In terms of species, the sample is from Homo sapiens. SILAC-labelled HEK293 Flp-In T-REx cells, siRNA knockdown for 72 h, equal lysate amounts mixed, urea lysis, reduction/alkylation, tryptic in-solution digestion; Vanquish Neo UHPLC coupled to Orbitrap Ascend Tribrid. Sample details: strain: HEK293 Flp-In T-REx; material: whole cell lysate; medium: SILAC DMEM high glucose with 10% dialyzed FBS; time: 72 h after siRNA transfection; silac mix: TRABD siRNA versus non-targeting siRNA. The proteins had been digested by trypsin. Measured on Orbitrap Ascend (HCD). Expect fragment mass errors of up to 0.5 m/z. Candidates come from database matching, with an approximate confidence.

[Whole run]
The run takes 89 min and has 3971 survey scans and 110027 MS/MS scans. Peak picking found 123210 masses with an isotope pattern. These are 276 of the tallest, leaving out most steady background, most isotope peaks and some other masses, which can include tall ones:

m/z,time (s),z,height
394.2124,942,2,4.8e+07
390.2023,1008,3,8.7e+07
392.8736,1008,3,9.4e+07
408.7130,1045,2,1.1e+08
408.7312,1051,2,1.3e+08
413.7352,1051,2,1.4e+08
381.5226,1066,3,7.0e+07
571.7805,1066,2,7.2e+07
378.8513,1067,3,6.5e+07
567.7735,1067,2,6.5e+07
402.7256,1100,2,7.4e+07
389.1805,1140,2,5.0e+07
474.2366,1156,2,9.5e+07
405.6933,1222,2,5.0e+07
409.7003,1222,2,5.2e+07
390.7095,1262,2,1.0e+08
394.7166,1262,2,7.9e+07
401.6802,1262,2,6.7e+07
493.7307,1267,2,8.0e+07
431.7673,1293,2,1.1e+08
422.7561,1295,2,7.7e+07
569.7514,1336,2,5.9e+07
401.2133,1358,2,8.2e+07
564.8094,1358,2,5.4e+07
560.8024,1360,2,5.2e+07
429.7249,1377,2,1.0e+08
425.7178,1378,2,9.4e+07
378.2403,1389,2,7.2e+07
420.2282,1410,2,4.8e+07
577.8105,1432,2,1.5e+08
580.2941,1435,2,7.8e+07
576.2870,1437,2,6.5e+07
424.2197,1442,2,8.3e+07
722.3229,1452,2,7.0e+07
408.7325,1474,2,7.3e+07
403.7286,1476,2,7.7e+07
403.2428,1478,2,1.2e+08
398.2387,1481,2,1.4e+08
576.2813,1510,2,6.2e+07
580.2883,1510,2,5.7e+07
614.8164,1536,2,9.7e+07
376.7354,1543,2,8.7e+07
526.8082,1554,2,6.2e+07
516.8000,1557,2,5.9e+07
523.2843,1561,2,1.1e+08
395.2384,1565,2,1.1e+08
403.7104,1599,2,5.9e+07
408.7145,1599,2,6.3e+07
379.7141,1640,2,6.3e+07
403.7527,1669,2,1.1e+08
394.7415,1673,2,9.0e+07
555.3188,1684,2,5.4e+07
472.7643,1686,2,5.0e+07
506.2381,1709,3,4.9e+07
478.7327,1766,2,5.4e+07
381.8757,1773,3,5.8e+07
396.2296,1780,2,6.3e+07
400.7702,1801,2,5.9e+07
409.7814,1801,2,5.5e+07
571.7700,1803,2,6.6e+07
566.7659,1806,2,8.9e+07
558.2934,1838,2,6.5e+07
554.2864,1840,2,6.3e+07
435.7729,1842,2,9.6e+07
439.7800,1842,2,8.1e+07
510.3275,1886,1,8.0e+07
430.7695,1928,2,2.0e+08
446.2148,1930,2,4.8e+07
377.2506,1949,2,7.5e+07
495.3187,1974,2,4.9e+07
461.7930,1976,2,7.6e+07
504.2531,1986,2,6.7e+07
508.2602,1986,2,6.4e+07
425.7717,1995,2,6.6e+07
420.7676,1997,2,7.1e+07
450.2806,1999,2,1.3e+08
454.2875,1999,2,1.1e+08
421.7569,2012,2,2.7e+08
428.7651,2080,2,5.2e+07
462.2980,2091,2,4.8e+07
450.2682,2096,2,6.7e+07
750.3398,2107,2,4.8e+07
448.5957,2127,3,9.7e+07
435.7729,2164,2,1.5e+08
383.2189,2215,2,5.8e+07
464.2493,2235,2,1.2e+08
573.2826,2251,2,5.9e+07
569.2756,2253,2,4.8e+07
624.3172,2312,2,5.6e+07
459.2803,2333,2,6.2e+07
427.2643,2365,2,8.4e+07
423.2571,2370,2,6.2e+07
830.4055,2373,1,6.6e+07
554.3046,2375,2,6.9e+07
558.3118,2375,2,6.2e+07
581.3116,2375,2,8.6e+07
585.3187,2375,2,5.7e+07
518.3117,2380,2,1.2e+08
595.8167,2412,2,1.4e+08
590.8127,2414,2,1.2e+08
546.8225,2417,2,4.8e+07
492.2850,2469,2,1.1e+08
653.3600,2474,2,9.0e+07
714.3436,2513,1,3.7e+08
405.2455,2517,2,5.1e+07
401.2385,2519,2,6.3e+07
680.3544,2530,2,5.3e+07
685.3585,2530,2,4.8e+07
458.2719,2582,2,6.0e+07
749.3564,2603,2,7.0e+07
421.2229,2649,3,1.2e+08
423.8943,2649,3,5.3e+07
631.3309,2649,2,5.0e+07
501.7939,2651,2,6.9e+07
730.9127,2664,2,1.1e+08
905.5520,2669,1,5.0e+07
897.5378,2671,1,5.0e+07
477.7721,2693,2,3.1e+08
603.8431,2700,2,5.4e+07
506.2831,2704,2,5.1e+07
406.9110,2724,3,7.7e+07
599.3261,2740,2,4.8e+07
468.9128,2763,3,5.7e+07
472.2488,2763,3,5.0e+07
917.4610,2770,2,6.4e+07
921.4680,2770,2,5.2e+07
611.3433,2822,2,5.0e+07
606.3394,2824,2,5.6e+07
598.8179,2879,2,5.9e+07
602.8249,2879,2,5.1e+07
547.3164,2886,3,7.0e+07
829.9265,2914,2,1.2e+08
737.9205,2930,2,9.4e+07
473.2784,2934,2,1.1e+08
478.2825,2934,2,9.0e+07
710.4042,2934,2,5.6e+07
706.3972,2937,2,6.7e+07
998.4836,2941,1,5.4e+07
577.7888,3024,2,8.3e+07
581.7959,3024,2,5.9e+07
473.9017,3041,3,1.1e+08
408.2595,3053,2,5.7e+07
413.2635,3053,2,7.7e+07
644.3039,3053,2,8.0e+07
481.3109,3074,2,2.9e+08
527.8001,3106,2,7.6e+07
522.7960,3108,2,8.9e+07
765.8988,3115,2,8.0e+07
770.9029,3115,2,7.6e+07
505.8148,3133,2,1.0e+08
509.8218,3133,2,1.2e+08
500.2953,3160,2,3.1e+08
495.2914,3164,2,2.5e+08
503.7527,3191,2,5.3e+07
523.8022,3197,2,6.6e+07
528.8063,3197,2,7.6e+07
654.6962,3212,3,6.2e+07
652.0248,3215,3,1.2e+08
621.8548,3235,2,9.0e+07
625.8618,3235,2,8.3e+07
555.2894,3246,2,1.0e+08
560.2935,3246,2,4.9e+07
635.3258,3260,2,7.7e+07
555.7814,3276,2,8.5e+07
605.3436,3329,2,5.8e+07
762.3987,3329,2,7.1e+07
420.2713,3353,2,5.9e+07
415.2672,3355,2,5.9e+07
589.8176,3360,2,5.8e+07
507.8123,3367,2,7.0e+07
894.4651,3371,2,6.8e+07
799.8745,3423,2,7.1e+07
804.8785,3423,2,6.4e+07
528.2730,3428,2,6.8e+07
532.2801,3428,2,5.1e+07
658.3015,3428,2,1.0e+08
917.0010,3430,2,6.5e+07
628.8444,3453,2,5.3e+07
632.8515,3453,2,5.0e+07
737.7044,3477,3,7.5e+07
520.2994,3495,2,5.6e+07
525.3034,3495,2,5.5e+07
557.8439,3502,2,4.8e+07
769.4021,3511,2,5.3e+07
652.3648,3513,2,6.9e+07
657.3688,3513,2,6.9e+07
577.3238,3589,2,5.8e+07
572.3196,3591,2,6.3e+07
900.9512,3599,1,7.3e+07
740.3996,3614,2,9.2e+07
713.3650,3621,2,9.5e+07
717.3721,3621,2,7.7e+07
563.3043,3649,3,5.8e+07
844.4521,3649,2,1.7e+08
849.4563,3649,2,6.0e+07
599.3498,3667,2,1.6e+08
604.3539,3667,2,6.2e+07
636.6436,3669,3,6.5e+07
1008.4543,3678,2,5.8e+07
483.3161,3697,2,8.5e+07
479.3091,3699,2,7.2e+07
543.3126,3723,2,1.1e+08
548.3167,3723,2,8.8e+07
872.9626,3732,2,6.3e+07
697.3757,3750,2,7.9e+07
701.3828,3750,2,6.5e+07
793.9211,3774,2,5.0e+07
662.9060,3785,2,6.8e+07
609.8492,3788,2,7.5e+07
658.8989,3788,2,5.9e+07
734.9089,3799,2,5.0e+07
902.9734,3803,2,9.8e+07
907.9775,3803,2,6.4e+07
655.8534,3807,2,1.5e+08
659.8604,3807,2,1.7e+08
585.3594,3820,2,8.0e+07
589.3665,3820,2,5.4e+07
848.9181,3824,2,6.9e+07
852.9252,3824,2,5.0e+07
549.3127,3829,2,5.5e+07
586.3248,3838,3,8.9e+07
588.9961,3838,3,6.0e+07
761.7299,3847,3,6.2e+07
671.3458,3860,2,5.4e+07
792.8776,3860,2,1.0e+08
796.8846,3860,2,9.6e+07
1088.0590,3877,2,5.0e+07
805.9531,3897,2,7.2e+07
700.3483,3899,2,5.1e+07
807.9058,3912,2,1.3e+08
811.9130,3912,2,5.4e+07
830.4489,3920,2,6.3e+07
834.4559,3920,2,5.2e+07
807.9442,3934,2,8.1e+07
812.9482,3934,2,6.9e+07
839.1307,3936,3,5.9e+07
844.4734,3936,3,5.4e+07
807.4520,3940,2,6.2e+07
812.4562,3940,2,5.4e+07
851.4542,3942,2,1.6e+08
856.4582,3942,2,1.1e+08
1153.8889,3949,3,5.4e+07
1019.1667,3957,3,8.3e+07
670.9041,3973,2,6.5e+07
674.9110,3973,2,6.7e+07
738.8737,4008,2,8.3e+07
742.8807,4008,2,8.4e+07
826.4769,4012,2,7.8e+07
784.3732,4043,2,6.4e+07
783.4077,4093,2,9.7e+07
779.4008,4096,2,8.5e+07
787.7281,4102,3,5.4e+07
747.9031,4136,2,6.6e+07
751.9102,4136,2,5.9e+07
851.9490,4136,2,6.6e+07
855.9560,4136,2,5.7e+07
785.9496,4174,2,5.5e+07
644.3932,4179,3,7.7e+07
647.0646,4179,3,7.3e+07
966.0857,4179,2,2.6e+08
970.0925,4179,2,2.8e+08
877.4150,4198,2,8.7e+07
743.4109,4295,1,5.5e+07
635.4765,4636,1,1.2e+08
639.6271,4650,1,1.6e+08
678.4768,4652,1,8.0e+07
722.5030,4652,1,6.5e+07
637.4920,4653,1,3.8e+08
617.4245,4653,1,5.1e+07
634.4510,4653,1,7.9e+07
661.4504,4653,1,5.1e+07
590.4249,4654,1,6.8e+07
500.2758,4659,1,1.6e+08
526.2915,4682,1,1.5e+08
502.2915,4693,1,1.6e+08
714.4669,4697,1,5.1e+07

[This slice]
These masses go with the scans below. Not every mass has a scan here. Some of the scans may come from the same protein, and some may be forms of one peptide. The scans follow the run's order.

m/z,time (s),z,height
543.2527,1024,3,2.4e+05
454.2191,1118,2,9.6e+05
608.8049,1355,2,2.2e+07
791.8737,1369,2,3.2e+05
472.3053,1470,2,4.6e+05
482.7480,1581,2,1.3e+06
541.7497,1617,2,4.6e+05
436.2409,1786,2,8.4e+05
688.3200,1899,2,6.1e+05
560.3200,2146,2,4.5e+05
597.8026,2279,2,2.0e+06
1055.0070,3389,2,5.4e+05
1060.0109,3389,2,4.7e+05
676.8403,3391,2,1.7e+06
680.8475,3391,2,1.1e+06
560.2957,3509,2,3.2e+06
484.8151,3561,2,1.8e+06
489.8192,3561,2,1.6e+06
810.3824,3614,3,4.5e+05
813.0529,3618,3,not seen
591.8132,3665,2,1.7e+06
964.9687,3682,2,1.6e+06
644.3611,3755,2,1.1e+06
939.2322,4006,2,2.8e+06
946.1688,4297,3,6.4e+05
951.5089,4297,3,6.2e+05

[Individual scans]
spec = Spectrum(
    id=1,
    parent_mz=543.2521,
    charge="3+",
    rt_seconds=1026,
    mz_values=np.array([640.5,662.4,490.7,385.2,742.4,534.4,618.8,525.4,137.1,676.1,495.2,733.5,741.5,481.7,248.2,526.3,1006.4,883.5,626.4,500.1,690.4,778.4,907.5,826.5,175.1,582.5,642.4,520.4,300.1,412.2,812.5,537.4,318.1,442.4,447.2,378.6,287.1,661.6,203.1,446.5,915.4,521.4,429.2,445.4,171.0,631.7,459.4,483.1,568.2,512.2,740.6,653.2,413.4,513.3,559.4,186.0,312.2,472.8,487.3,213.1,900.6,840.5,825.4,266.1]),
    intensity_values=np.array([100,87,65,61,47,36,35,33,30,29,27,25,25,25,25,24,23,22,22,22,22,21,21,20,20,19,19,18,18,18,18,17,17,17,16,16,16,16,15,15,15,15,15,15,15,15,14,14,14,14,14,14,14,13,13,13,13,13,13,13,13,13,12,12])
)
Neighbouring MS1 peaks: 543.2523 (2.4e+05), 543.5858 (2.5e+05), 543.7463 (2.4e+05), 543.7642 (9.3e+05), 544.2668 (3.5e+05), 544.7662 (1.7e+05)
ID: GSC[Carbamidomethyl]STEVEK[Label:13C(6)15N(2)]ETQEK[Label:13C(6)15N(2)] (prob. 99%)
Labelled peaks:
- 137.1: y1-H2O
- 287.1: b3-H2O
- 412.2: y3
- 537.4: precursor-H2O+++
- 568.2: y9++
- 618.8: y10++
- 642.4: y5
- 662.4: y11++
- 742.4: y12++
- 778.4: y6
- 907.5: y7
- 1006.4: y8

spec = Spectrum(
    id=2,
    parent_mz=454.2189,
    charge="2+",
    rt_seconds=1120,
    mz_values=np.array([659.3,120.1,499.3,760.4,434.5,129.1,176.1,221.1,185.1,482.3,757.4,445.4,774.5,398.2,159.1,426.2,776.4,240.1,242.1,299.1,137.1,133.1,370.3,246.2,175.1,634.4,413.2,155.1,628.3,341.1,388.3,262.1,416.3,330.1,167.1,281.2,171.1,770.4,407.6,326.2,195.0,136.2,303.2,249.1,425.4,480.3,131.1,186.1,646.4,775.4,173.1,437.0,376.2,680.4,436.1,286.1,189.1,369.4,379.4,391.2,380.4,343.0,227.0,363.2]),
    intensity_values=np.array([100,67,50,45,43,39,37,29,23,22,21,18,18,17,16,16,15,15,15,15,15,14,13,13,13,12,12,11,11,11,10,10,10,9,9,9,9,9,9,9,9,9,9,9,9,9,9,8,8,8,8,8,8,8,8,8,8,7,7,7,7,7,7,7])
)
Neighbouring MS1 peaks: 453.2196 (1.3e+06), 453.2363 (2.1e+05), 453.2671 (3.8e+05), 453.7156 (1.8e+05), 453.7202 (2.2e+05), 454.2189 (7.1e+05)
ID: FTC[Carbamidomethyl]TVNR[Label:13C(6)15N(4)] (prob. 99%)
Labelled peaks:
- 185.1: y1
- 221.1: a2
- 249.1: b2
- 281.2: y2-H2O
- 299.1: y2
- 330.1: y5++
- 391.2: b3-H2O
- 398.2: y3
- 445.4: precursor-H2O++
- 499.3: y4
- 659.3: y5
- 760.4: y6

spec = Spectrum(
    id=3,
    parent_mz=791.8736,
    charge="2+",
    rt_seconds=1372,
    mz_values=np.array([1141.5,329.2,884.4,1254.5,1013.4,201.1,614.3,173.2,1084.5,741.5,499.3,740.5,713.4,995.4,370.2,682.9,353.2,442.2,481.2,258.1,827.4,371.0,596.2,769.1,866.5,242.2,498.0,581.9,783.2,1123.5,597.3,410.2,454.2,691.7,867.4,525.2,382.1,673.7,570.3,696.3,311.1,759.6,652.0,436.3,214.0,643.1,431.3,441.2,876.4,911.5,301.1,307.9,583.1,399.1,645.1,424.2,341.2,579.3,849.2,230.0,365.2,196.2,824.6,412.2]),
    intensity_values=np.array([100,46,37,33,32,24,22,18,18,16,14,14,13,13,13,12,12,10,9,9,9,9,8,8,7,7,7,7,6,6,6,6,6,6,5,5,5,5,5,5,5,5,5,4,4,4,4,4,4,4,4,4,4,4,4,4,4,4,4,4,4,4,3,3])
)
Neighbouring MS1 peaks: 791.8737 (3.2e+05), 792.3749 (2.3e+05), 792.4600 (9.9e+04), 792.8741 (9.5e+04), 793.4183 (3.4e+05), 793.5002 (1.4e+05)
ID: AEQLGAEGNVDESQK[Label:13C(6)15N(2)] (prob. 99%)
Labelled peaks:
- 173.2: a2
- 201.1: b2
- 301.1: a3
- 311.1: b3-H2O
- 329.2: b3
- 353.2: y3-NH3
- 370.2: y3
- 424.2: b4-H2O
- 442.2: b4
- 481.2: b5-H2O or y4-H2O
- 499.3: y4 or b5
- 570.3: b6
- 596.2: y5-H2O
- 614.3: y5
- 682.9: y13-H2O++
- 696.3: y6-NH3
- 713.4: y6
- 827.4: y7
- 884.4: y8
- 995.4: y9-H2O
- 1013.4: y9
- 1084.5: y10 or b11
- 1123.5: y11-H2O
- 1141.5: y11
- 1254.5: y12

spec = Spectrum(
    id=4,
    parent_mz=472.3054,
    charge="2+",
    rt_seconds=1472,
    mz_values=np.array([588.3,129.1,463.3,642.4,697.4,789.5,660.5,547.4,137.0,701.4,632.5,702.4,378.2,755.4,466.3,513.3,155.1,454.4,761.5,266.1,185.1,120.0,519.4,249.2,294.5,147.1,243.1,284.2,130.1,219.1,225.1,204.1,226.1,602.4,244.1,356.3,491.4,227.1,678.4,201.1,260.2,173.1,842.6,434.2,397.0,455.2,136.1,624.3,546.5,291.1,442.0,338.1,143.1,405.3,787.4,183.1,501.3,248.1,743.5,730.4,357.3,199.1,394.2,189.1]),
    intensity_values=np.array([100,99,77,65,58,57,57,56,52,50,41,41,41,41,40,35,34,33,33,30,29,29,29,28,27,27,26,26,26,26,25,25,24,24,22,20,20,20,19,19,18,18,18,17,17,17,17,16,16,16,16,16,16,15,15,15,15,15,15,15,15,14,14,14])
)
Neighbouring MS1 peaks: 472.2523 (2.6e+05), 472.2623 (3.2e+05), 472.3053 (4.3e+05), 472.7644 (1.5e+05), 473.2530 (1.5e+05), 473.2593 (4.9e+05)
ID: ILGPR[Label:13C(6)15N(4)]LEK[Label:13C(6)15N(2)] (prob. 95%)
Labelled peaks:
- 137.0: y1-H2O
- 155.1: y1
- 284.2: y2 or b3
- 463.3: precursor-H2O++
- 547.4: b5
- 642.4: b6-H2O
- 660.5: y5 or b6
- 789.5: b7

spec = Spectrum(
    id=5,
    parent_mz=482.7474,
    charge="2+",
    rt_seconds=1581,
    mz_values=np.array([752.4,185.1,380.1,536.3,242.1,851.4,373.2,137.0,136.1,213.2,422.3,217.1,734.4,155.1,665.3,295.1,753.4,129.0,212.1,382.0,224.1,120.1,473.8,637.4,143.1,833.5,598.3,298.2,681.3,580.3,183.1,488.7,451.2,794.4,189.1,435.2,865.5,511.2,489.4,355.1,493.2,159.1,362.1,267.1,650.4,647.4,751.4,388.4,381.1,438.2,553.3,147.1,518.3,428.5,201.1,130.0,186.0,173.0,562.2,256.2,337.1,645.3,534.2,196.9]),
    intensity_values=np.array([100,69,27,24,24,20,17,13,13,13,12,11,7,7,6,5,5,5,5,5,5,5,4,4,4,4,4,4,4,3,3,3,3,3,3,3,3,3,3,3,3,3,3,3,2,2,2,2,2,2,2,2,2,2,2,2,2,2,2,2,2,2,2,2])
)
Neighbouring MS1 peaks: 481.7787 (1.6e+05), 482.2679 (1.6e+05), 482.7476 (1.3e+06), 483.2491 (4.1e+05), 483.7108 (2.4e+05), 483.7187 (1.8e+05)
ID: LVSEYMSK[Label:13C(6)15N(2)] (prob. 99%)
Labelled peaks:
- 136.1: Imm-Y
- 137.0: y1-H2O
- 155.1: y1
- 185.1: a2
- 213.2: b2
- 242.1: y2
- 355.1: y3-H2O
- 373.2: y3
- 518.3: y4-H2O
- 536.3: y4
- 647.4: y5-H2O
- 665.3: y5
- 734.4: y6-H2O
- 752.4: y6
- 753.4: y6 isotope
- 851.4: y7

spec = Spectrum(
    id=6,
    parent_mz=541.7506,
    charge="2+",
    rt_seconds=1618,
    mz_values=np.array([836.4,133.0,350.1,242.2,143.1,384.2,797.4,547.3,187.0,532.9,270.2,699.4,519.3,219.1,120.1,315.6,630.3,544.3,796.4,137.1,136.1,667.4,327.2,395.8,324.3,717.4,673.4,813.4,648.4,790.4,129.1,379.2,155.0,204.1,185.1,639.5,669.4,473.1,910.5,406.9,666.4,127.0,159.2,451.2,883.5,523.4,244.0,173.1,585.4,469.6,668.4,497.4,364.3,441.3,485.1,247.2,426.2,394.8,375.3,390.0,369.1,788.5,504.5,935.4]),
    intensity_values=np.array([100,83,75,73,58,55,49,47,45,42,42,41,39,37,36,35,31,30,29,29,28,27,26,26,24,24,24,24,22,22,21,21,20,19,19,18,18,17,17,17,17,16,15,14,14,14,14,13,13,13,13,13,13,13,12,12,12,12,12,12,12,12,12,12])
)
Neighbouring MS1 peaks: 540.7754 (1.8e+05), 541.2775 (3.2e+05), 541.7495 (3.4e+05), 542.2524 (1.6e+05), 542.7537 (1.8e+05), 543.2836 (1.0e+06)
ID: FVYEAC[Carbamidomethyl]GAR[Label:13C(6)15N(4)] (prob. 99%)
Labelled peaks:
- 136.1: Imm-Y
- 185.1: y1
- 219.1: a2
- 247.2: b2
- 473.1: y4
- 532.9: precursor-H2O++
- 544.3: y5
- 673.4: y6
- 836.4: y7
- 935.4: y8

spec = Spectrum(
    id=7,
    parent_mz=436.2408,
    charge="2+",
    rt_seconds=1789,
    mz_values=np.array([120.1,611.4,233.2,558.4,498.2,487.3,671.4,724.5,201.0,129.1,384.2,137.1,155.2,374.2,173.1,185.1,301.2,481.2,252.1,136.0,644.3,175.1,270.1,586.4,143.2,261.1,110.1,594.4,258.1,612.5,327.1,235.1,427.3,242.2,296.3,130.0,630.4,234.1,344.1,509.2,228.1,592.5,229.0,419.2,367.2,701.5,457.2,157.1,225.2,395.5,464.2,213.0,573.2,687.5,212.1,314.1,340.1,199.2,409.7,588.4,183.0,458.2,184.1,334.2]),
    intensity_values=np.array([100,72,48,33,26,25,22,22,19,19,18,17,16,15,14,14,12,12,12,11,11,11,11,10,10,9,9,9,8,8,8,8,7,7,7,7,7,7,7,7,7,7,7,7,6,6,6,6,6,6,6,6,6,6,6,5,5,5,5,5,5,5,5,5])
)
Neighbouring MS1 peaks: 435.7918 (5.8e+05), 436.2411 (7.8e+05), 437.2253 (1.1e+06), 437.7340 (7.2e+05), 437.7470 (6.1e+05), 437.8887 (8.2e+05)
ID: FLLNNDK[Label:13C(6)15N(2)] (prob. 99%)
Labelled peaks:
- 137.1: y1-H2O
- 155.2: y1
- 233.2: a2
- 252.1: y2-H2O
- 261.1: b2
- 270.1: y2
- 367.2: y3-NH3
- 374.2: b3
- 384.2: y3
- 427.3: precursor-H2O++
- 481.2: y4-NH3
- 498.2: y4
- 611.4: y5
- 612.5: y5 isotope
- 724.5: y6

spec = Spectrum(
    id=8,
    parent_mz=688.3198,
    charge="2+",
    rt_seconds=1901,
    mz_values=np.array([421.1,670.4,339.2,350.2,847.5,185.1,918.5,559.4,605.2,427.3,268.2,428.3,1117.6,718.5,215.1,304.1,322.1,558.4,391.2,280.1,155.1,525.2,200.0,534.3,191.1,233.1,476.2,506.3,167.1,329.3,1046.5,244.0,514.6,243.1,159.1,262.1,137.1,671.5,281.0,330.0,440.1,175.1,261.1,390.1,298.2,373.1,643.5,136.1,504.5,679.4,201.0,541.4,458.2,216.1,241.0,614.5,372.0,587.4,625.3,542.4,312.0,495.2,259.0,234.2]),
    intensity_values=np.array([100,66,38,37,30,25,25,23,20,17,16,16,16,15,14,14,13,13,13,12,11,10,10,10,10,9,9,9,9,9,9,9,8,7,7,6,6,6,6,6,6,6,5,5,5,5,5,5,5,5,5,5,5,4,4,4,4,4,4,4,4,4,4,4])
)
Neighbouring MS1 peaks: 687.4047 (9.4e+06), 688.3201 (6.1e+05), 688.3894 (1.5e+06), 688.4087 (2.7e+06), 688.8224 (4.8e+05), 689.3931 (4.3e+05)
ID: EEAQAEIEQYR[Label:13C(6)15N(4)] (prob. 99%)
Labelled peaks:
- 136.1: Imm-Y
- 167.1: y1-H2O
- 185.1: y1
- 241.0: b2-H2O
- 259.0: b2
- 440.1: b4-H2O
- 476.2: y3
- 559.4: y9++
- 587.4: y4-H2O
- 605.2: y4
- 679.4: precursor-H2O++
- 718.5: y5
- 847.5: y6
- 918.5: y7
- 1046.5: y8
- 1117.6: y9

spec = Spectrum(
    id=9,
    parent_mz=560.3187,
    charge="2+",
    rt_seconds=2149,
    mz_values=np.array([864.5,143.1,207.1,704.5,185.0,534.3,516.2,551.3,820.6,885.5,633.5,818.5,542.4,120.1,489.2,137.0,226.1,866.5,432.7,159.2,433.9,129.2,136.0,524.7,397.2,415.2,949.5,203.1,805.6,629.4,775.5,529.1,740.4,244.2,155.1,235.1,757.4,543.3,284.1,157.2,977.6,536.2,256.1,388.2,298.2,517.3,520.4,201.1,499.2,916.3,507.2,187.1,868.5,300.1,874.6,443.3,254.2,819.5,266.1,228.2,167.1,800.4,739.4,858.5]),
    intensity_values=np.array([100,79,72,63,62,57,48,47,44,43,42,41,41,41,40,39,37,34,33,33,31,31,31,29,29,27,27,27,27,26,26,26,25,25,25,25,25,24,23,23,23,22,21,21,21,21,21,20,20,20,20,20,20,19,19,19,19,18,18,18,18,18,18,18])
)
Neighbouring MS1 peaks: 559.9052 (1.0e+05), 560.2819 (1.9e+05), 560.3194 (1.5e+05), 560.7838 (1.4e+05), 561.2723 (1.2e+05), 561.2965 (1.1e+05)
ID: AALC[Carbamidomethyl]AVHVIR[Label:13C(6)15N(4)] (prob. 99%)
Labelled peaks:
- 143.1: b2
- 167.1: y1-H2O
- 185.0: y1
- 228.2: a3
- 256.1: b3
- 298.2: y2
- 388.2: a4
- 397.2: y3
- 432.7: y7++
- 489.2: y8++
- 516.2: y4-H2O
- 534.3: y4
- 551.3: precursor-H2O++
- 633.5: y5
- 704.5: y6
- 864.5: y7
- 977.6: y8

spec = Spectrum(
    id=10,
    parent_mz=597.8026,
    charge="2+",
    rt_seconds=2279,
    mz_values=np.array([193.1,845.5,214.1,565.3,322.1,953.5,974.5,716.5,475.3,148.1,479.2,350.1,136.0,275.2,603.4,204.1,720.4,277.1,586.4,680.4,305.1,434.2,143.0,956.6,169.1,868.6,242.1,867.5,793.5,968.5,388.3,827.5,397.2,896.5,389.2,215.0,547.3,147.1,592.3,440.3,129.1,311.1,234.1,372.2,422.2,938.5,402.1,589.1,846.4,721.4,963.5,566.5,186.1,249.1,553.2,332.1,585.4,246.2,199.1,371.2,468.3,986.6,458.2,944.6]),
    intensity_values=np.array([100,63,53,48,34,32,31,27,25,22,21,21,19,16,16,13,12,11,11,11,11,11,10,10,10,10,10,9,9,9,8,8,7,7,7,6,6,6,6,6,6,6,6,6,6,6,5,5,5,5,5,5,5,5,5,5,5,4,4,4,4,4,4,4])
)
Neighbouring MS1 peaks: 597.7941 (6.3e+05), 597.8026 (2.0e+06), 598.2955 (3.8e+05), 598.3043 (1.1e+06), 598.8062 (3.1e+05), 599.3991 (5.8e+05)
ID: [Carbamidomethyl]-YEELQSLAGK (prob. 70%)
Labelled peaks:
- 129.1: y1-H2O
- 136.0: Imm-Y
- 147.1: y1
- 186.1: y2-H2O
- 193.1: a1
- 204.1: y2
- 275.2: y3
- 322.1: a2
- 332.1: b2-H2O
- 350.1: b2
- 371.2: y4-NH3
- 388.3: y4
- 458.2: y5-NH3
- 475.3: y5
- 479.2: b3
- 585.4: y6-H2O
- 586.4: y6-NH3
- 592.3: b4
- 603.4: y6
- 716.5: y7
- 720.4: b5
- 721.4: b5 isotope
- 827.5: y8-H2O
- 845.5: y8
- 846.4: y8 isotope
- 963.5: a8
- 974.5: y9

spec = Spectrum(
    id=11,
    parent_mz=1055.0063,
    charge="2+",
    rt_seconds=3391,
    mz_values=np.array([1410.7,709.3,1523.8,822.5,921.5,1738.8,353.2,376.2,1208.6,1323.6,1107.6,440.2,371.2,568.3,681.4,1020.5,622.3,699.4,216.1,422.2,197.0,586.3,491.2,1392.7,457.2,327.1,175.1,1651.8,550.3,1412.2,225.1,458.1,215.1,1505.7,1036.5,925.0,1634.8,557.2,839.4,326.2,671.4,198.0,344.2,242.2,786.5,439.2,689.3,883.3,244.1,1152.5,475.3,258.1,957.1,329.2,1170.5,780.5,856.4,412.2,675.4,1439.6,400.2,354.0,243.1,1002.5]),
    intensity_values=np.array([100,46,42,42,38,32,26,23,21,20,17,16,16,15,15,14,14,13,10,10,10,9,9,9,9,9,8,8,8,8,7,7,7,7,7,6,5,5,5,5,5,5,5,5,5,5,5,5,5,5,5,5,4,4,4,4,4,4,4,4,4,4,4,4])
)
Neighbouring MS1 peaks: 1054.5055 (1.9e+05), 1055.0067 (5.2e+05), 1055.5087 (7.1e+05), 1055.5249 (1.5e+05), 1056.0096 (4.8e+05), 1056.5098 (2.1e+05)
ID: ELQSQISDTSVVLSMDNSR (prob. 99%)
Labelled peaks:
- 175.1: y1
- 215.1: a2
- 225.1: b2-H2O
- 243.1: b2
- 244.1: y2-H2O
- 353.2: b3-H2O
- 354.0: b3-H2O isotope
- 371.2: b3
- 376.2: y3
- 440.2: b4-H2O
- 491.2: y4
- 568.3: b5-H2O
- 586.3: b5
- 622.3: y5
- 671.4: a6
- 681.4: b6-H2O
- 699.4: b6
- 709.3: y6
- 786.5: b7
- 822.5: y7
- 883.3: b8-H2O
- 921.5: y8
- 925.0: y17-H2O++
- 1020.5: y9
- 1107.6: y10
- 1170.5: b11-H2O
- 1208.6: y11
- 1323.6: y12
- 1392.7: y13-H2O
- 1410.7: y13
- 1505.7: y14-H2O
- 1523.8: y14
- 1634.8: y15-NH3
- 1651.8: y15
- 1738.8: y16

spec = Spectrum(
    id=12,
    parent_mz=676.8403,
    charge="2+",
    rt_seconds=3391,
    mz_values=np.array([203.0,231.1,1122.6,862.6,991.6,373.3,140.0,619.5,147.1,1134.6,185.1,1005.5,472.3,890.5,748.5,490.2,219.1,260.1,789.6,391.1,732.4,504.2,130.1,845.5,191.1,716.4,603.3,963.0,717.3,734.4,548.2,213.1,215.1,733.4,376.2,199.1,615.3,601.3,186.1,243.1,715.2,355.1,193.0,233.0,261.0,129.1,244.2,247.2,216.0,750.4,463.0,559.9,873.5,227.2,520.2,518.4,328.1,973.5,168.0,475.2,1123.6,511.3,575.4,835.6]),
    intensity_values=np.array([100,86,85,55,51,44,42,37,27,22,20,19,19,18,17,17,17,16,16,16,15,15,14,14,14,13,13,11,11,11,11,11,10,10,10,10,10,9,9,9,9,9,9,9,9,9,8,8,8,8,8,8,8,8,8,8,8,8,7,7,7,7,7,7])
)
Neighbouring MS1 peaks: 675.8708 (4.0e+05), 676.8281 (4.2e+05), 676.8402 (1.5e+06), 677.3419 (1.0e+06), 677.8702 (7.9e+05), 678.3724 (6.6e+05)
ID: TEMENEFVLIK (prob. 99%)
Labelled peaks:
- 129.1: y1-H2O
- 147.1: y1
- 203.0: a2
- 213.1: b2-H2O
- 231.1: b2
- 243.1: y2-NH3
- 260.1: y2
- 373.3: y3
- 472.3: y4
- 619.5: y5
- 748.5: y6
- 845.5: y7-NH3
- 862.6: y7
- 973.5: y8-H2O
- 991.6: y8
- 1122.6: y9
- 1123.6: y9 isotope

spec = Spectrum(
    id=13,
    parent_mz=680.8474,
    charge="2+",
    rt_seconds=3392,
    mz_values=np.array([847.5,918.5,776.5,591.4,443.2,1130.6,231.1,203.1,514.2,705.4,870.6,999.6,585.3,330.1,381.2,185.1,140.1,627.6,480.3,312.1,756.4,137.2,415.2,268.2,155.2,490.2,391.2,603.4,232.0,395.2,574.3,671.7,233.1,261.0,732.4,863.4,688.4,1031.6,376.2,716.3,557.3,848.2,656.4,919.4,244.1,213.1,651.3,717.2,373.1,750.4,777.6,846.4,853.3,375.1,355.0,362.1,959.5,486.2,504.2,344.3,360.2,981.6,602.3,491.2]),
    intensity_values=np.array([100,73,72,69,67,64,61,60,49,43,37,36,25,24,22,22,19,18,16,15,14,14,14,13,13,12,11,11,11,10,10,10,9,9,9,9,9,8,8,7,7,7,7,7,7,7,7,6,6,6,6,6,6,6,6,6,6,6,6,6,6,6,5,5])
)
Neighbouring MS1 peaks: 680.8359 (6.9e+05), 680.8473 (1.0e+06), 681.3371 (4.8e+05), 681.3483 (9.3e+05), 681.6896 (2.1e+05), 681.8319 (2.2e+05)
Relative to scan 12, the neutral mass is about 8.01 Da heavier. Shared peaks include scan 12's b2. Moved by the same mass: that scan's y1 to 155.2, y2 to 268.2, y3 to 381.2, y4 to 480.3, y5 to 627.6.
ID: TEMENEFVLIK[Label:13C(6)15N(2)] (prob. 99%)
Labelled peaks:
- 137.2: y1-H2O
- 155.2: y1
- 203.1: a2
- 213.1: b2-H2O
- 231.1: b2
- 268.2: y2
- 344.3: b3-H2O
- 362.1: b3
- 381.2: y3
- 480.3: y4
- 627.6: y5
- 671.7: precursor-H2O++
- 716.3: b6-H2O
- 756.4: y6
- 863.4: b7-H2O
- 870.6: y7
- 981.6: y8-H2O
- 999.6: y8
- 1130.6: y9

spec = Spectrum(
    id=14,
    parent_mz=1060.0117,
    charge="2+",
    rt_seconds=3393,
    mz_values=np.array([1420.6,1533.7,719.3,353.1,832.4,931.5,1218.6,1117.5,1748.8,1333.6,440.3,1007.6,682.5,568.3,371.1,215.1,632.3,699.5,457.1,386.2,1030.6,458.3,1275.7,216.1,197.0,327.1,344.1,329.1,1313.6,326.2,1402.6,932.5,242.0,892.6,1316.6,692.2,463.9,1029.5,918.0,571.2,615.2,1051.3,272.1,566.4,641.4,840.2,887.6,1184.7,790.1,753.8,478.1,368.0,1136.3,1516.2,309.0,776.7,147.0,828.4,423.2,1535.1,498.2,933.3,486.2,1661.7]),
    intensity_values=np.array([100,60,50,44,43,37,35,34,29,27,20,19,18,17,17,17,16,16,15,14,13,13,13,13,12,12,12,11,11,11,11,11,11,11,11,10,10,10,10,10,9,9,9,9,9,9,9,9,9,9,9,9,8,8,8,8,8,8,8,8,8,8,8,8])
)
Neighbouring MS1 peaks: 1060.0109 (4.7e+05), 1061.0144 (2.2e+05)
Compared with scan 11, this peptide measures about 10.01 Da heavier. Shared peaks include scan 11's b3 and b6. Moved by the same mass: scan 11's y3 to 386.2, y5 to 632.3, y6 to 719.3, y7 to 832.4, y8 to 931.5.
ID: ELQSQISDTSVVLSMDNSR[Label:13C(6)15N(4)] (prob. 99%)
Labelled peaks:
- 215.1: a2
- 272.1: y2
- 353.1: b3-H2O
- 371.1: b3
- 386.2: y3
- 440.3: b4-H2O
- 568.3: b5-H2O
- 615.2: y5-NH3
- 632.3: y5
- 682.5: b6-NH3
- 699.5: b6
- 719.3: y6
- 832.4: y7
- 931.5: y8
- 932.5: y8 isotope
- 1030.6: y9
- 1051.3: precursor-H2O++
- 1117.5: y10
- 1218.6: y11
- 1316.6: y12-NH3
- 1333.6: y12
- 1402.6: y13-H2O
- 1420.6: y13
- 1533.7: y14
- 1661.7: y15
- 1748.8: y16

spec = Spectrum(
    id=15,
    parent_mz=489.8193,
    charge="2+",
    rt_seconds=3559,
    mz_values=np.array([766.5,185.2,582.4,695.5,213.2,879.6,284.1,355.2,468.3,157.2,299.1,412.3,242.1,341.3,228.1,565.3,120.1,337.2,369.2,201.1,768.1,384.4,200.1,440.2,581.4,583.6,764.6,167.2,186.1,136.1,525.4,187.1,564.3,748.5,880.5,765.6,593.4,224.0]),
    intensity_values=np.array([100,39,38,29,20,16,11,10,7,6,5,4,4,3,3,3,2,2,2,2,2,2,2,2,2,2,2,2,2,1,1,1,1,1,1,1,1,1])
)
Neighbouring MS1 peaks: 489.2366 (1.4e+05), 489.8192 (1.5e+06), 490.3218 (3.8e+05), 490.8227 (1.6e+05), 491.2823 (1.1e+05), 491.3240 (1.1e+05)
ID: VLAINILGR[Label:13C(6)15N(4)] (prob. 99%)
Labelled peaks:
- 185.2: y1 or a2
- 213.2: b2
- 242.1: y2
- 284.1: b3
- 337.2: y3-H2O
- 355.2: y3
- 468.3: y4
- 565.3: y5-NH3
- 582.4: y5
- 583.6: y5 isotope
- 695.5: y6
- 766.5: y7
- 879.6: y8
- 880.5: y8 isotope

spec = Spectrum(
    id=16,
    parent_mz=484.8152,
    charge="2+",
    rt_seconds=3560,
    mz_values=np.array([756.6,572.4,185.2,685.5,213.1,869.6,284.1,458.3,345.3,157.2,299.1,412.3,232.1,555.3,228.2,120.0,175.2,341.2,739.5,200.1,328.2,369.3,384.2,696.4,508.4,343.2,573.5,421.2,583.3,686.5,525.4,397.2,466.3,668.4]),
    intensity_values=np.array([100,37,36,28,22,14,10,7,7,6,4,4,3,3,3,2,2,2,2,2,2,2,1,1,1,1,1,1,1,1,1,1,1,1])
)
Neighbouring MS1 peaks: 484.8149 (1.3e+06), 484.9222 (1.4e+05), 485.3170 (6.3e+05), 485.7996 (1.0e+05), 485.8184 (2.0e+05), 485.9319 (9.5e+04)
Relative to scan 15, the neutral mass is about 10.01 Da lighter. Shared peaks include scan 15's b2 and b3. Moved by the same mass: that scan's y2 to 232.1, y3 to 345.3, y4 to 458.3, y5 to 572.4, y6 to 685.5.
ID: VLAINILGR (prob. 99%)
Labelled peaks:
- 157.2: y1-H2O
- 175.2: y1
- 185.2: a2
- 213.1: b2
- 232.1: y2
- 284.1: b3
- 345.3: y3
- 458.3: y4
- 555.3: y5-NH3
- 572.4: y5
- 573.5: y5 isotope
- 685.5: y6
- 686.5: y6 isotope
- 756.6: y7
- 869.6: y8

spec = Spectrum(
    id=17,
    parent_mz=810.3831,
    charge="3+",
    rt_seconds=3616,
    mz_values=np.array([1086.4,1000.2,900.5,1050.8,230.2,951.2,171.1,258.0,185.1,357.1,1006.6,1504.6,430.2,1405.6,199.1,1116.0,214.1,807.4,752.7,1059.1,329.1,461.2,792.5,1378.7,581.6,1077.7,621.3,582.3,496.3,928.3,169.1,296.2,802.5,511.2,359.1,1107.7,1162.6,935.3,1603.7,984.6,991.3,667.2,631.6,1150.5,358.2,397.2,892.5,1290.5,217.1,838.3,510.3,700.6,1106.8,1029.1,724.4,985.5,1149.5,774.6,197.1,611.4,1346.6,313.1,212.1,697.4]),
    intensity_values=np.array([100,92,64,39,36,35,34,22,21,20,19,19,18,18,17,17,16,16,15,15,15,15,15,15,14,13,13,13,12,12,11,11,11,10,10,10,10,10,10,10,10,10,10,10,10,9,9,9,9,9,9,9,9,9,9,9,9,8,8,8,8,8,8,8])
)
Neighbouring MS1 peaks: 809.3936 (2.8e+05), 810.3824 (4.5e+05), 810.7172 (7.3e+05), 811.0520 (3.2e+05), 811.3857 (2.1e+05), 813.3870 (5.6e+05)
ID: VVNSETPVVVDFHAQWC[Carbamidomethyl]GPC[Carbamidomethyl]K (prob. 99%)
Labelled peaks:
- 171.1: a2
- 199.1: b2
- 296.2: b3-NH3
- 313.1: b3
- 461.2: y4
- 511.2: b5-H2O
- 621.3: y5
- 802.5: y13++
- 807.4: y6
- 900.5: y15++
- 935.3: y7
- 951.2: y16++
- 1059.1: y18++
- 1116.0: y19++
- 1290.5: y10
- 1405.6: y11
- 1504.6: y12
- 1603.7: y13

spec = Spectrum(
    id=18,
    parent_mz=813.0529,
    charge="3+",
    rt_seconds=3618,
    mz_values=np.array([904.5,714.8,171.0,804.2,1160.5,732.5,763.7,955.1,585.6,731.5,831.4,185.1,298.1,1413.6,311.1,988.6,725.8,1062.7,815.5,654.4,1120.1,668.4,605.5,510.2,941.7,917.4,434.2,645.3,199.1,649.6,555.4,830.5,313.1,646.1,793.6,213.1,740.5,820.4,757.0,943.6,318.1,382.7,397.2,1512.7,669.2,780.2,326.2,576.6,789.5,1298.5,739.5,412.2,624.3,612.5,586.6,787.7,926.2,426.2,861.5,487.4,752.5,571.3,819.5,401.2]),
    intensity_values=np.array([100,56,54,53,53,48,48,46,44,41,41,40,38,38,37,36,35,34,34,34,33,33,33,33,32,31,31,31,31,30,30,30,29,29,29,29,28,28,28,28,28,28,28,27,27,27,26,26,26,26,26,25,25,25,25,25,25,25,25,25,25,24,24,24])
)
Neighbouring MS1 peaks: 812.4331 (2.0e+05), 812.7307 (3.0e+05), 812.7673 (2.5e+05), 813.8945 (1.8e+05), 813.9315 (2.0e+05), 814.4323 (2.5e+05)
Compared with scan 17, the neutral mass is about 8.01 Da heavier. Shared peaks include that scan's b2 and b3. Moved by the same mass: scan 17's y6 to 815.5, y7 to 943.6, y10 to 1298.5, y11 to 1413.6, y12 to 1512.7.
ID: VVNSETPVVVDFHAQWC[Carbamidomethyl]GPC[Carbamidomethyl]K[Label:13C(6)15N(2)] (prob. 99%)
Labelled peaks:
- 171.0: a2
- 199.1: b2
- 313.1: b3
- 412.2: y3
- 571.3: y14+++
- 576.6: y9++
- 649.6: y10++
- 757.0: y12++
- 780.2: y20+++
- 815.5: y6
- 904.5: y15++
- 943.6: y7
- 955.1: y16++
- 1120.1: y19++
- 1298.5: y10
- 1413.6: y11
- 1512.7: y12

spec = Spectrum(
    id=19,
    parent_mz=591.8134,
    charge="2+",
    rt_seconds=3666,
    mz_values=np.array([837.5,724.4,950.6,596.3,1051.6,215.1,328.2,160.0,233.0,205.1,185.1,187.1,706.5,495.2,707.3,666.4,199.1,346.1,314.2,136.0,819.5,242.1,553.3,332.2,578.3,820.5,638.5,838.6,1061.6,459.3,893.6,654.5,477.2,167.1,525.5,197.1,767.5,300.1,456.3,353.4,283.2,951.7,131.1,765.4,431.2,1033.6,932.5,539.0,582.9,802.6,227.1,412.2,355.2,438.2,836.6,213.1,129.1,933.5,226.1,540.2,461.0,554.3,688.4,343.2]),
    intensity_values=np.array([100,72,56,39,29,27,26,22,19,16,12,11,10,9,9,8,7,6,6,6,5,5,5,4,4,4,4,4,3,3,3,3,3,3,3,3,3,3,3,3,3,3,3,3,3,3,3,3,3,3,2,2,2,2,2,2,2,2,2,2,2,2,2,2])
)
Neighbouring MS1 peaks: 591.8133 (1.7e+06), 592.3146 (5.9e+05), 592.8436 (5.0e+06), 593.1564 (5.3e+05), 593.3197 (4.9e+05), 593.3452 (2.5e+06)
ID: MTILQTYFR[Label:13C(6)15N(4)] (prob. 99%)
Labelled peaks:
- 136.0: Imm-Y
- 167.1: y1-H2O
- 185.1: y1
- 205.1: a2
- 215.1: b2-H2O
- 233.0: b2
- 314.2: y2-H2O
- 328.2: b3-H2O
- 332.2: y2
- 346.1: b3
- 431.2: a4
- 459.3: b4
- 477.2: y3-H2O
- 495.2: y3
- 578.3: y4-H2O
- 582.9: precursor-H2O++
- 596.3: y4
- 688.4: b6
- 706.5: y5-H2O
- 724.4: y5
- 819.5: y6-H2O
- 837.5: y6
- 838.6: y6 isotope
- 932.5: y7-H2O
- 950.6: y7
- 951.7: y7 isotope
- 1033.6: y8-H2O
- 1051.6: y8

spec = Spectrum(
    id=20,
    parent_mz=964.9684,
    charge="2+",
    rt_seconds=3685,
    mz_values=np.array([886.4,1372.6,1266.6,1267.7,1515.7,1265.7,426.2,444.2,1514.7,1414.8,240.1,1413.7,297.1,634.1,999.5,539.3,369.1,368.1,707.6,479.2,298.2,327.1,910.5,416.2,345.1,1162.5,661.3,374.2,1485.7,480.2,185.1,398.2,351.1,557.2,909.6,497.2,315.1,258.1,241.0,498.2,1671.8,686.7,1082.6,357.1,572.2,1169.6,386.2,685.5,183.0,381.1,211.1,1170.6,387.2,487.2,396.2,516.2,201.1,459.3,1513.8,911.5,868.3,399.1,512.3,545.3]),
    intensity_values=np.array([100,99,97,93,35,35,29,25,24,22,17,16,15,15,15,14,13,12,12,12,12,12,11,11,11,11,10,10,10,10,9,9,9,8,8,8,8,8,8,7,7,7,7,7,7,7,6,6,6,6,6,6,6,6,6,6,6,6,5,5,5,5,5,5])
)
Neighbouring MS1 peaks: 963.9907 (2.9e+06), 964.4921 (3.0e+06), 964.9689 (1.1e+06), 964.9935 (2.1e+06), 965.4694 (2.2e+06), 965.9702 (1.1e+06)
ID: AGDTVIPLYIPQC[Carbamidomethyl]GEC[Carbamidomethyl]K[Label:13C(6)15N(2)] (prob. 99%)
Labelled peaks:
- 297.1: y2-H2O
- 315.1: y2
- 327.1: b4-H2O
- 345.1: b4
- 416.2: a5
- 426.2: b5-H2O or y3-H2O
- 444.2: y3 or b5
- 539.3: b6-H2O
- 557.2: b6
- 661.3: y5
- 868.3: y7-H2O
- 886.4: y7
- 999.5: y8
- 1162.5: y9
- 1372.6: y11
- 1485.7: y12 or b14

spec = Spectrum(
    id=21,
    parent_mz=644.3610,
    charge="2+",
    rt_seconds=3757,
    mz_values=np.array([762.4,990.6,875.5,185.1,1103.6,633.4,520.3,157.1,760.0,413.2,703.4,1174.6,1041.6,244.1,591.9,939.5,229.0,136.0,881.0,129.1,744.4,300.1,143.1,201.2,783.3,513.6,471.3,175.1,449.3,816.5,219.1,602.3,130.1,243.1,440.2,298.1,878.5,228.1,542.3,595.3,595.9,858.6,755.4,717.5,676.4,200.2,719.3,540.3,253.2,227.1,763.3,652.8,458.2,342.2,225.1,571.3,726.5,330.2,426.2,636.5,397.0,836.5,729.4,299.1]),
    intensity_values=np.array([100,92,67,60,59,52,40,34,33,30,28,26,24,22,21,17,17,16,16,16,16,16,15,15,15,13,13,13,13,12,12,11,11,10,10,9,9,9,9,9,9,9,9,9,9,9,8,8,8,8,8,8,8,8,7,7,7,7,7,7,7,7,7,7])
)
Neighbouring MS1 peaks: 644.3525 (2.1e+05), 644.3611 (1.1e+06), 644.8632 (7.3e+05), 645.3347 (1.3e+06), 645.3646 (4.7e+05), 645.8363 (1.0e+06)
ID: LALDIEIATYR[Label:13C(6)15N(4)] (prob. 80%) or LALDLEIATYR[Label:13C(6)15N(4)] (prob. 20%)
Labelled peaks (first sequence):
- 136.0: Imm-Y
- 157.1: a2
- 185.1: y1 or b2
- 298.1: b3
- 330.2: y2-H2O
- 413.2: b4
- 449.3: y3
- 520.3: y4
- 633.4: y5
- 744.4: y6-H2O
- 762.4: y6
- 763.3: y6 isotope
- 875.5: y7
- 990.6: y8
- 1103.6: y9
- 1174.6: y10

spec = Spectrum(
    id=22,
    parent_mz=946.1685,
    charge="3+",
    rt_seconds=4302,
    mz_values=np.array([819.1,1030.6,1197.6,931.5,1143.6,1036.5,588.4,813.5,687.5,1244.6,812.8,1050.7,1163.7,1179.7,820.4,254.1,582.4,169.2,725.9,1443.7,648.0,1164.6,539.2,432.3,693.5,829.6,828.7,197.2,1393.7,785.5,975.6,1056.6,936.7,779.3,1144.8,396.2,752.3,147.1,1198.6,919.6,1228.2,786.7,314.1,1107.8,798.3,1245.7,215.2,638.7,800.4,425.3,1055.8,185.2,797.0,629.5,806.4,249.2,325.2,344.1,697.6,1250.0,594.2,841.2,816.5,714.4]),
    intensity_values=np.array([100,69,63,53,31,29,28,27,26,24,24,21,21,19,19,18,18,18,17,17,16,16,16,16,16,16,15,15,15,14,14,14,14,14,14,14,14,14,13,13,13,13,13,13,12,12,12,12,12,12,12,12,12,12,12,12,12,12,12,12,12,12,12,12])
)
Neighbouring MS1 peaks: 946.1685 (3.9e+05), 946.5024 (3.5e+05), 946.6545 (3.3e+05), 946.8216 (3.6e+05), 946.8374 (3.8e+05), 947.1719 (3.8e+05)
ID: KLDSLTTSFGFPVGAATLVDEVGVDVAK (prob. 99%)
Labelled peaks:
- 147.1: y1
- 432.3: y4
- 588.4: y6
- 648.0: b12++
- 687.5: y7
- 697.6: b13++
- 725.9: b14++
- 797.0: b16++
- 816.5: y8
- 820.4: y17++
- 829.6: b8-NH3
- 931.5: y9
- 975.6: b9-H2O
- 1030.6: y10
- 1050.7: b10
- 1143.6: y11
- 1144.8: y11 isotope
- 1179.7: b11-H2O
- 1197.6: b11 or y24++
- 1244.6: y12
- 1245.7: y12 isotope
- 1393.7: b13
- 1443.7: y15

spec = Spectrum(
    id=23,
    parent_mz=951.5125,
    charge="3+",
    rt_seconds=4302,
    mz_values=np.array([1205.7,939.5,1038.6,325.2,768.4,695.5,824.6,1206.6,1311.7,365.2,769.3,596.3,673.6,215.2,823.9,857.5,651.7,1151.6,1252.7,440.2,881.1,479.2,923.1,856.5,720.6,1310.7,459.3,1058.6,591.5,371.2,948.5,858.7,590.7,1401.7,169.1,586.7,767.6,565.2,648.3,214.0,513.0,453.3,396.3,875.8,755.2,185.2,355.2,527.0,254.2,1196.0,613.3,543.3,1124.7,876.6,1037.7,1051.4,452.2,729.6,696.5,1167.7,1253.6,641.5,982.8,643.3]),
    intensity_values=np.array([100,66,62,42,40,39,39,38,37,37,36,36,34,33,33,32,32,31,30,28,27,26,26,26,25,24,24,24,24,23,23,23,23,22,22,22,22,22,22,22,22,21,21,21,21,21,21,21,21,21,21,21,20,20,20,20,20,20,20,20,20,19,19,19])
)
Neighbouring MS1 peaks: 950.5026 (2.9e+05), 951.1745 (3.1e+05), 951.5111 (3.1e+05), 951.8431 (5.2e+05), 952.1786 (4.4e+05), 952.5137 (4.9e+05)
ID: K[Label:13C(6)15N(2)]LDSLTTSFGFPVGAATLVDEVGVDVAK[Label:13C(6)15N(2)] (prob. 99%)
Labelled peaks:
- 325.2: y3
- 365.2: b3
- 440.2: y4
- 452.2: b4
- 565.2: b5
- 596.3: y6
- 648.3: b6-H2O
- 651.7: b12++
- 695.5: y7
- 696.5: y7 isotope
- 824.6: y8 or y17++
- 939.5: y9
- 948.5: b19-H2O++
- 1038.6: y10
- 1058.6: b10
- 1151.6: y11
- 1205.7: b11
- 1206.6: b11 isotope
- 1252.7: y12
- 1253.6: y12 isotope
- 1401.7: b13

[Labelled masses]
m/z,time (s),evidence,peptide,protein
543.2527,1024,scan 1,GSC[Carbamidomethyl]STEVEK[Label:13C(6)15N(2)]ETQEK[Label:13C(6)15N(2)],ATP6V1G1
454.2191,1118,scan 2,FTC[Carbamidomethyl]TVNR[Label:13C(6)15N(4)],AP1G1
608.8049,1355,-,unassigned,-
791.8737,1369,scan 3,AEQLGAEGNVDESQK[Label:13C(6)15N(2)],LUC7L
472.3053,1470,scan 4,ILGPR[Label:13C(6)15N(4)]LEK[Label:13C(6)15N(2)],TXN2
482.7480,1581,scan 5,LVSEYMSK[Label:13C(6)15N(2)],ADH5
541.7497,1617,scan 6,FVYEAC[Carbamidomethyl]GAR[Label:13C(6)15N(4)],DCAF8 (or a close relative)
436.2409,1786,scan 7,FLLNNDK[Label:13C(6)15N(2)],AP1G1
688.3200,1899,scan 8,EEAQAEIEQYR[Label:13C(6)15N(4)],ATP6V1G1
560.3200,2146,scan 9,AALC[Carbamidomethyl]AVHVIR[Label:13C(6)15N(4)],AP1G1
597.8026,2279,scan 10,[Carbamidomethyl]-YEELQSLAGK (uncertain),"KRT8 (or a close relative), if the peptide is right"
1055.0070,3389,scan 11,ELQSQISDTSVVLSMDNSR,KRT8 (or a close relative)
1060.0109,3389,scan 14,ELQSQISDTSVVLSMDNSR[Label:13C(6)15N(4)],KRT8 (or a close relative)
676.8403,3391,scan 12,TEMENEFVLIK,KRT8 (or a close relative)
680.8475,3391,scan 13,TEMENEFVLIK[Label:13C(6)15N(2)],KRT8 (or a close relative)
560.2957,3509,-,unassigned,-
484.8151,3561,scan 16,VLAINILGR,AP1G1
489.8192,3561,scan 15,VLAINILGR[Label:13C(6)15N(4)],AP1G1
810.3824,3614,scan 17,VVNSETPVVVDFHAQWC[Carbamidomethyl]GPC[Carbamidomethyl]K,TXN2
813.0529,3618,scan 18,VVNSETPVVVDFHAQWC[Carbamidomethyl]GPC[Carbamidomethyl]K[Label:13C(6)15N(2)],TXN2
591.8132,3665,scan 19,MTILQTYFR[Label:13C(6)15N(4)],ATP6V1G1
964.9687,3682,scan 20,AGDTVIPLYIPQC[Carbamidomethyl]GEC[Carbamidomethyl]K[Label:13C(6)15N(2)],ADH5
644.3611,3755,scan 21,LALDIEIATYR[Label:13C(6)15N(4)] (I or L uncertain),KRT8 (or a close relative)
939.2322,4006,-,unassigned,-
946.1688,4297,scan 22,KLDSLTTSFGFPVGAATLVDEVGVDVAK,HADHA
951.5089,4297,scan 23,K[Label:13C(6)15N(2)]LDSLTTSFGFPVGAATLVDEVGVDVAK[Label:13C(6)15N(2)],HADHA

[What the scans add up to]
- Scans 1, 8 and 19: 3 peptides of V-type proton ATPase subunit G 1 (ATP6V1G1, O75348). These scans cover residues 38-48 and 67-89 of its 118 residues.
- Scans 2, 7, 9, 15 and 16: 4 peptides of AP-1 complex subunit gamma-1 (AP1G1, O43747). These scans cover residues 157-166, 307-322 and 537-543 of its 822 residues.
- Scans 4, 17 and 18: 2 peptides of Thioredoxin, mitochondrial (TXN2, Q99757). These scans cover residues 74-102 of its 166 residues.
- Scans 5 and 20: 2 peptides of Alcohol dehydrogenase class-3 (ADH5, P11766). These scans cover residues 85-101 and 331-338 of its 374 residues.
- Scans 11, 12, 13, 14 and 21: 3 peptides of Keratin, type II cytoskeletal 8 (KRT8, P05787). These scans cover residues 187-197, 234-252 and 382-392 of its 483 residues. 2 of the peptides could also come from a close relative. Scan 10 may belong here too.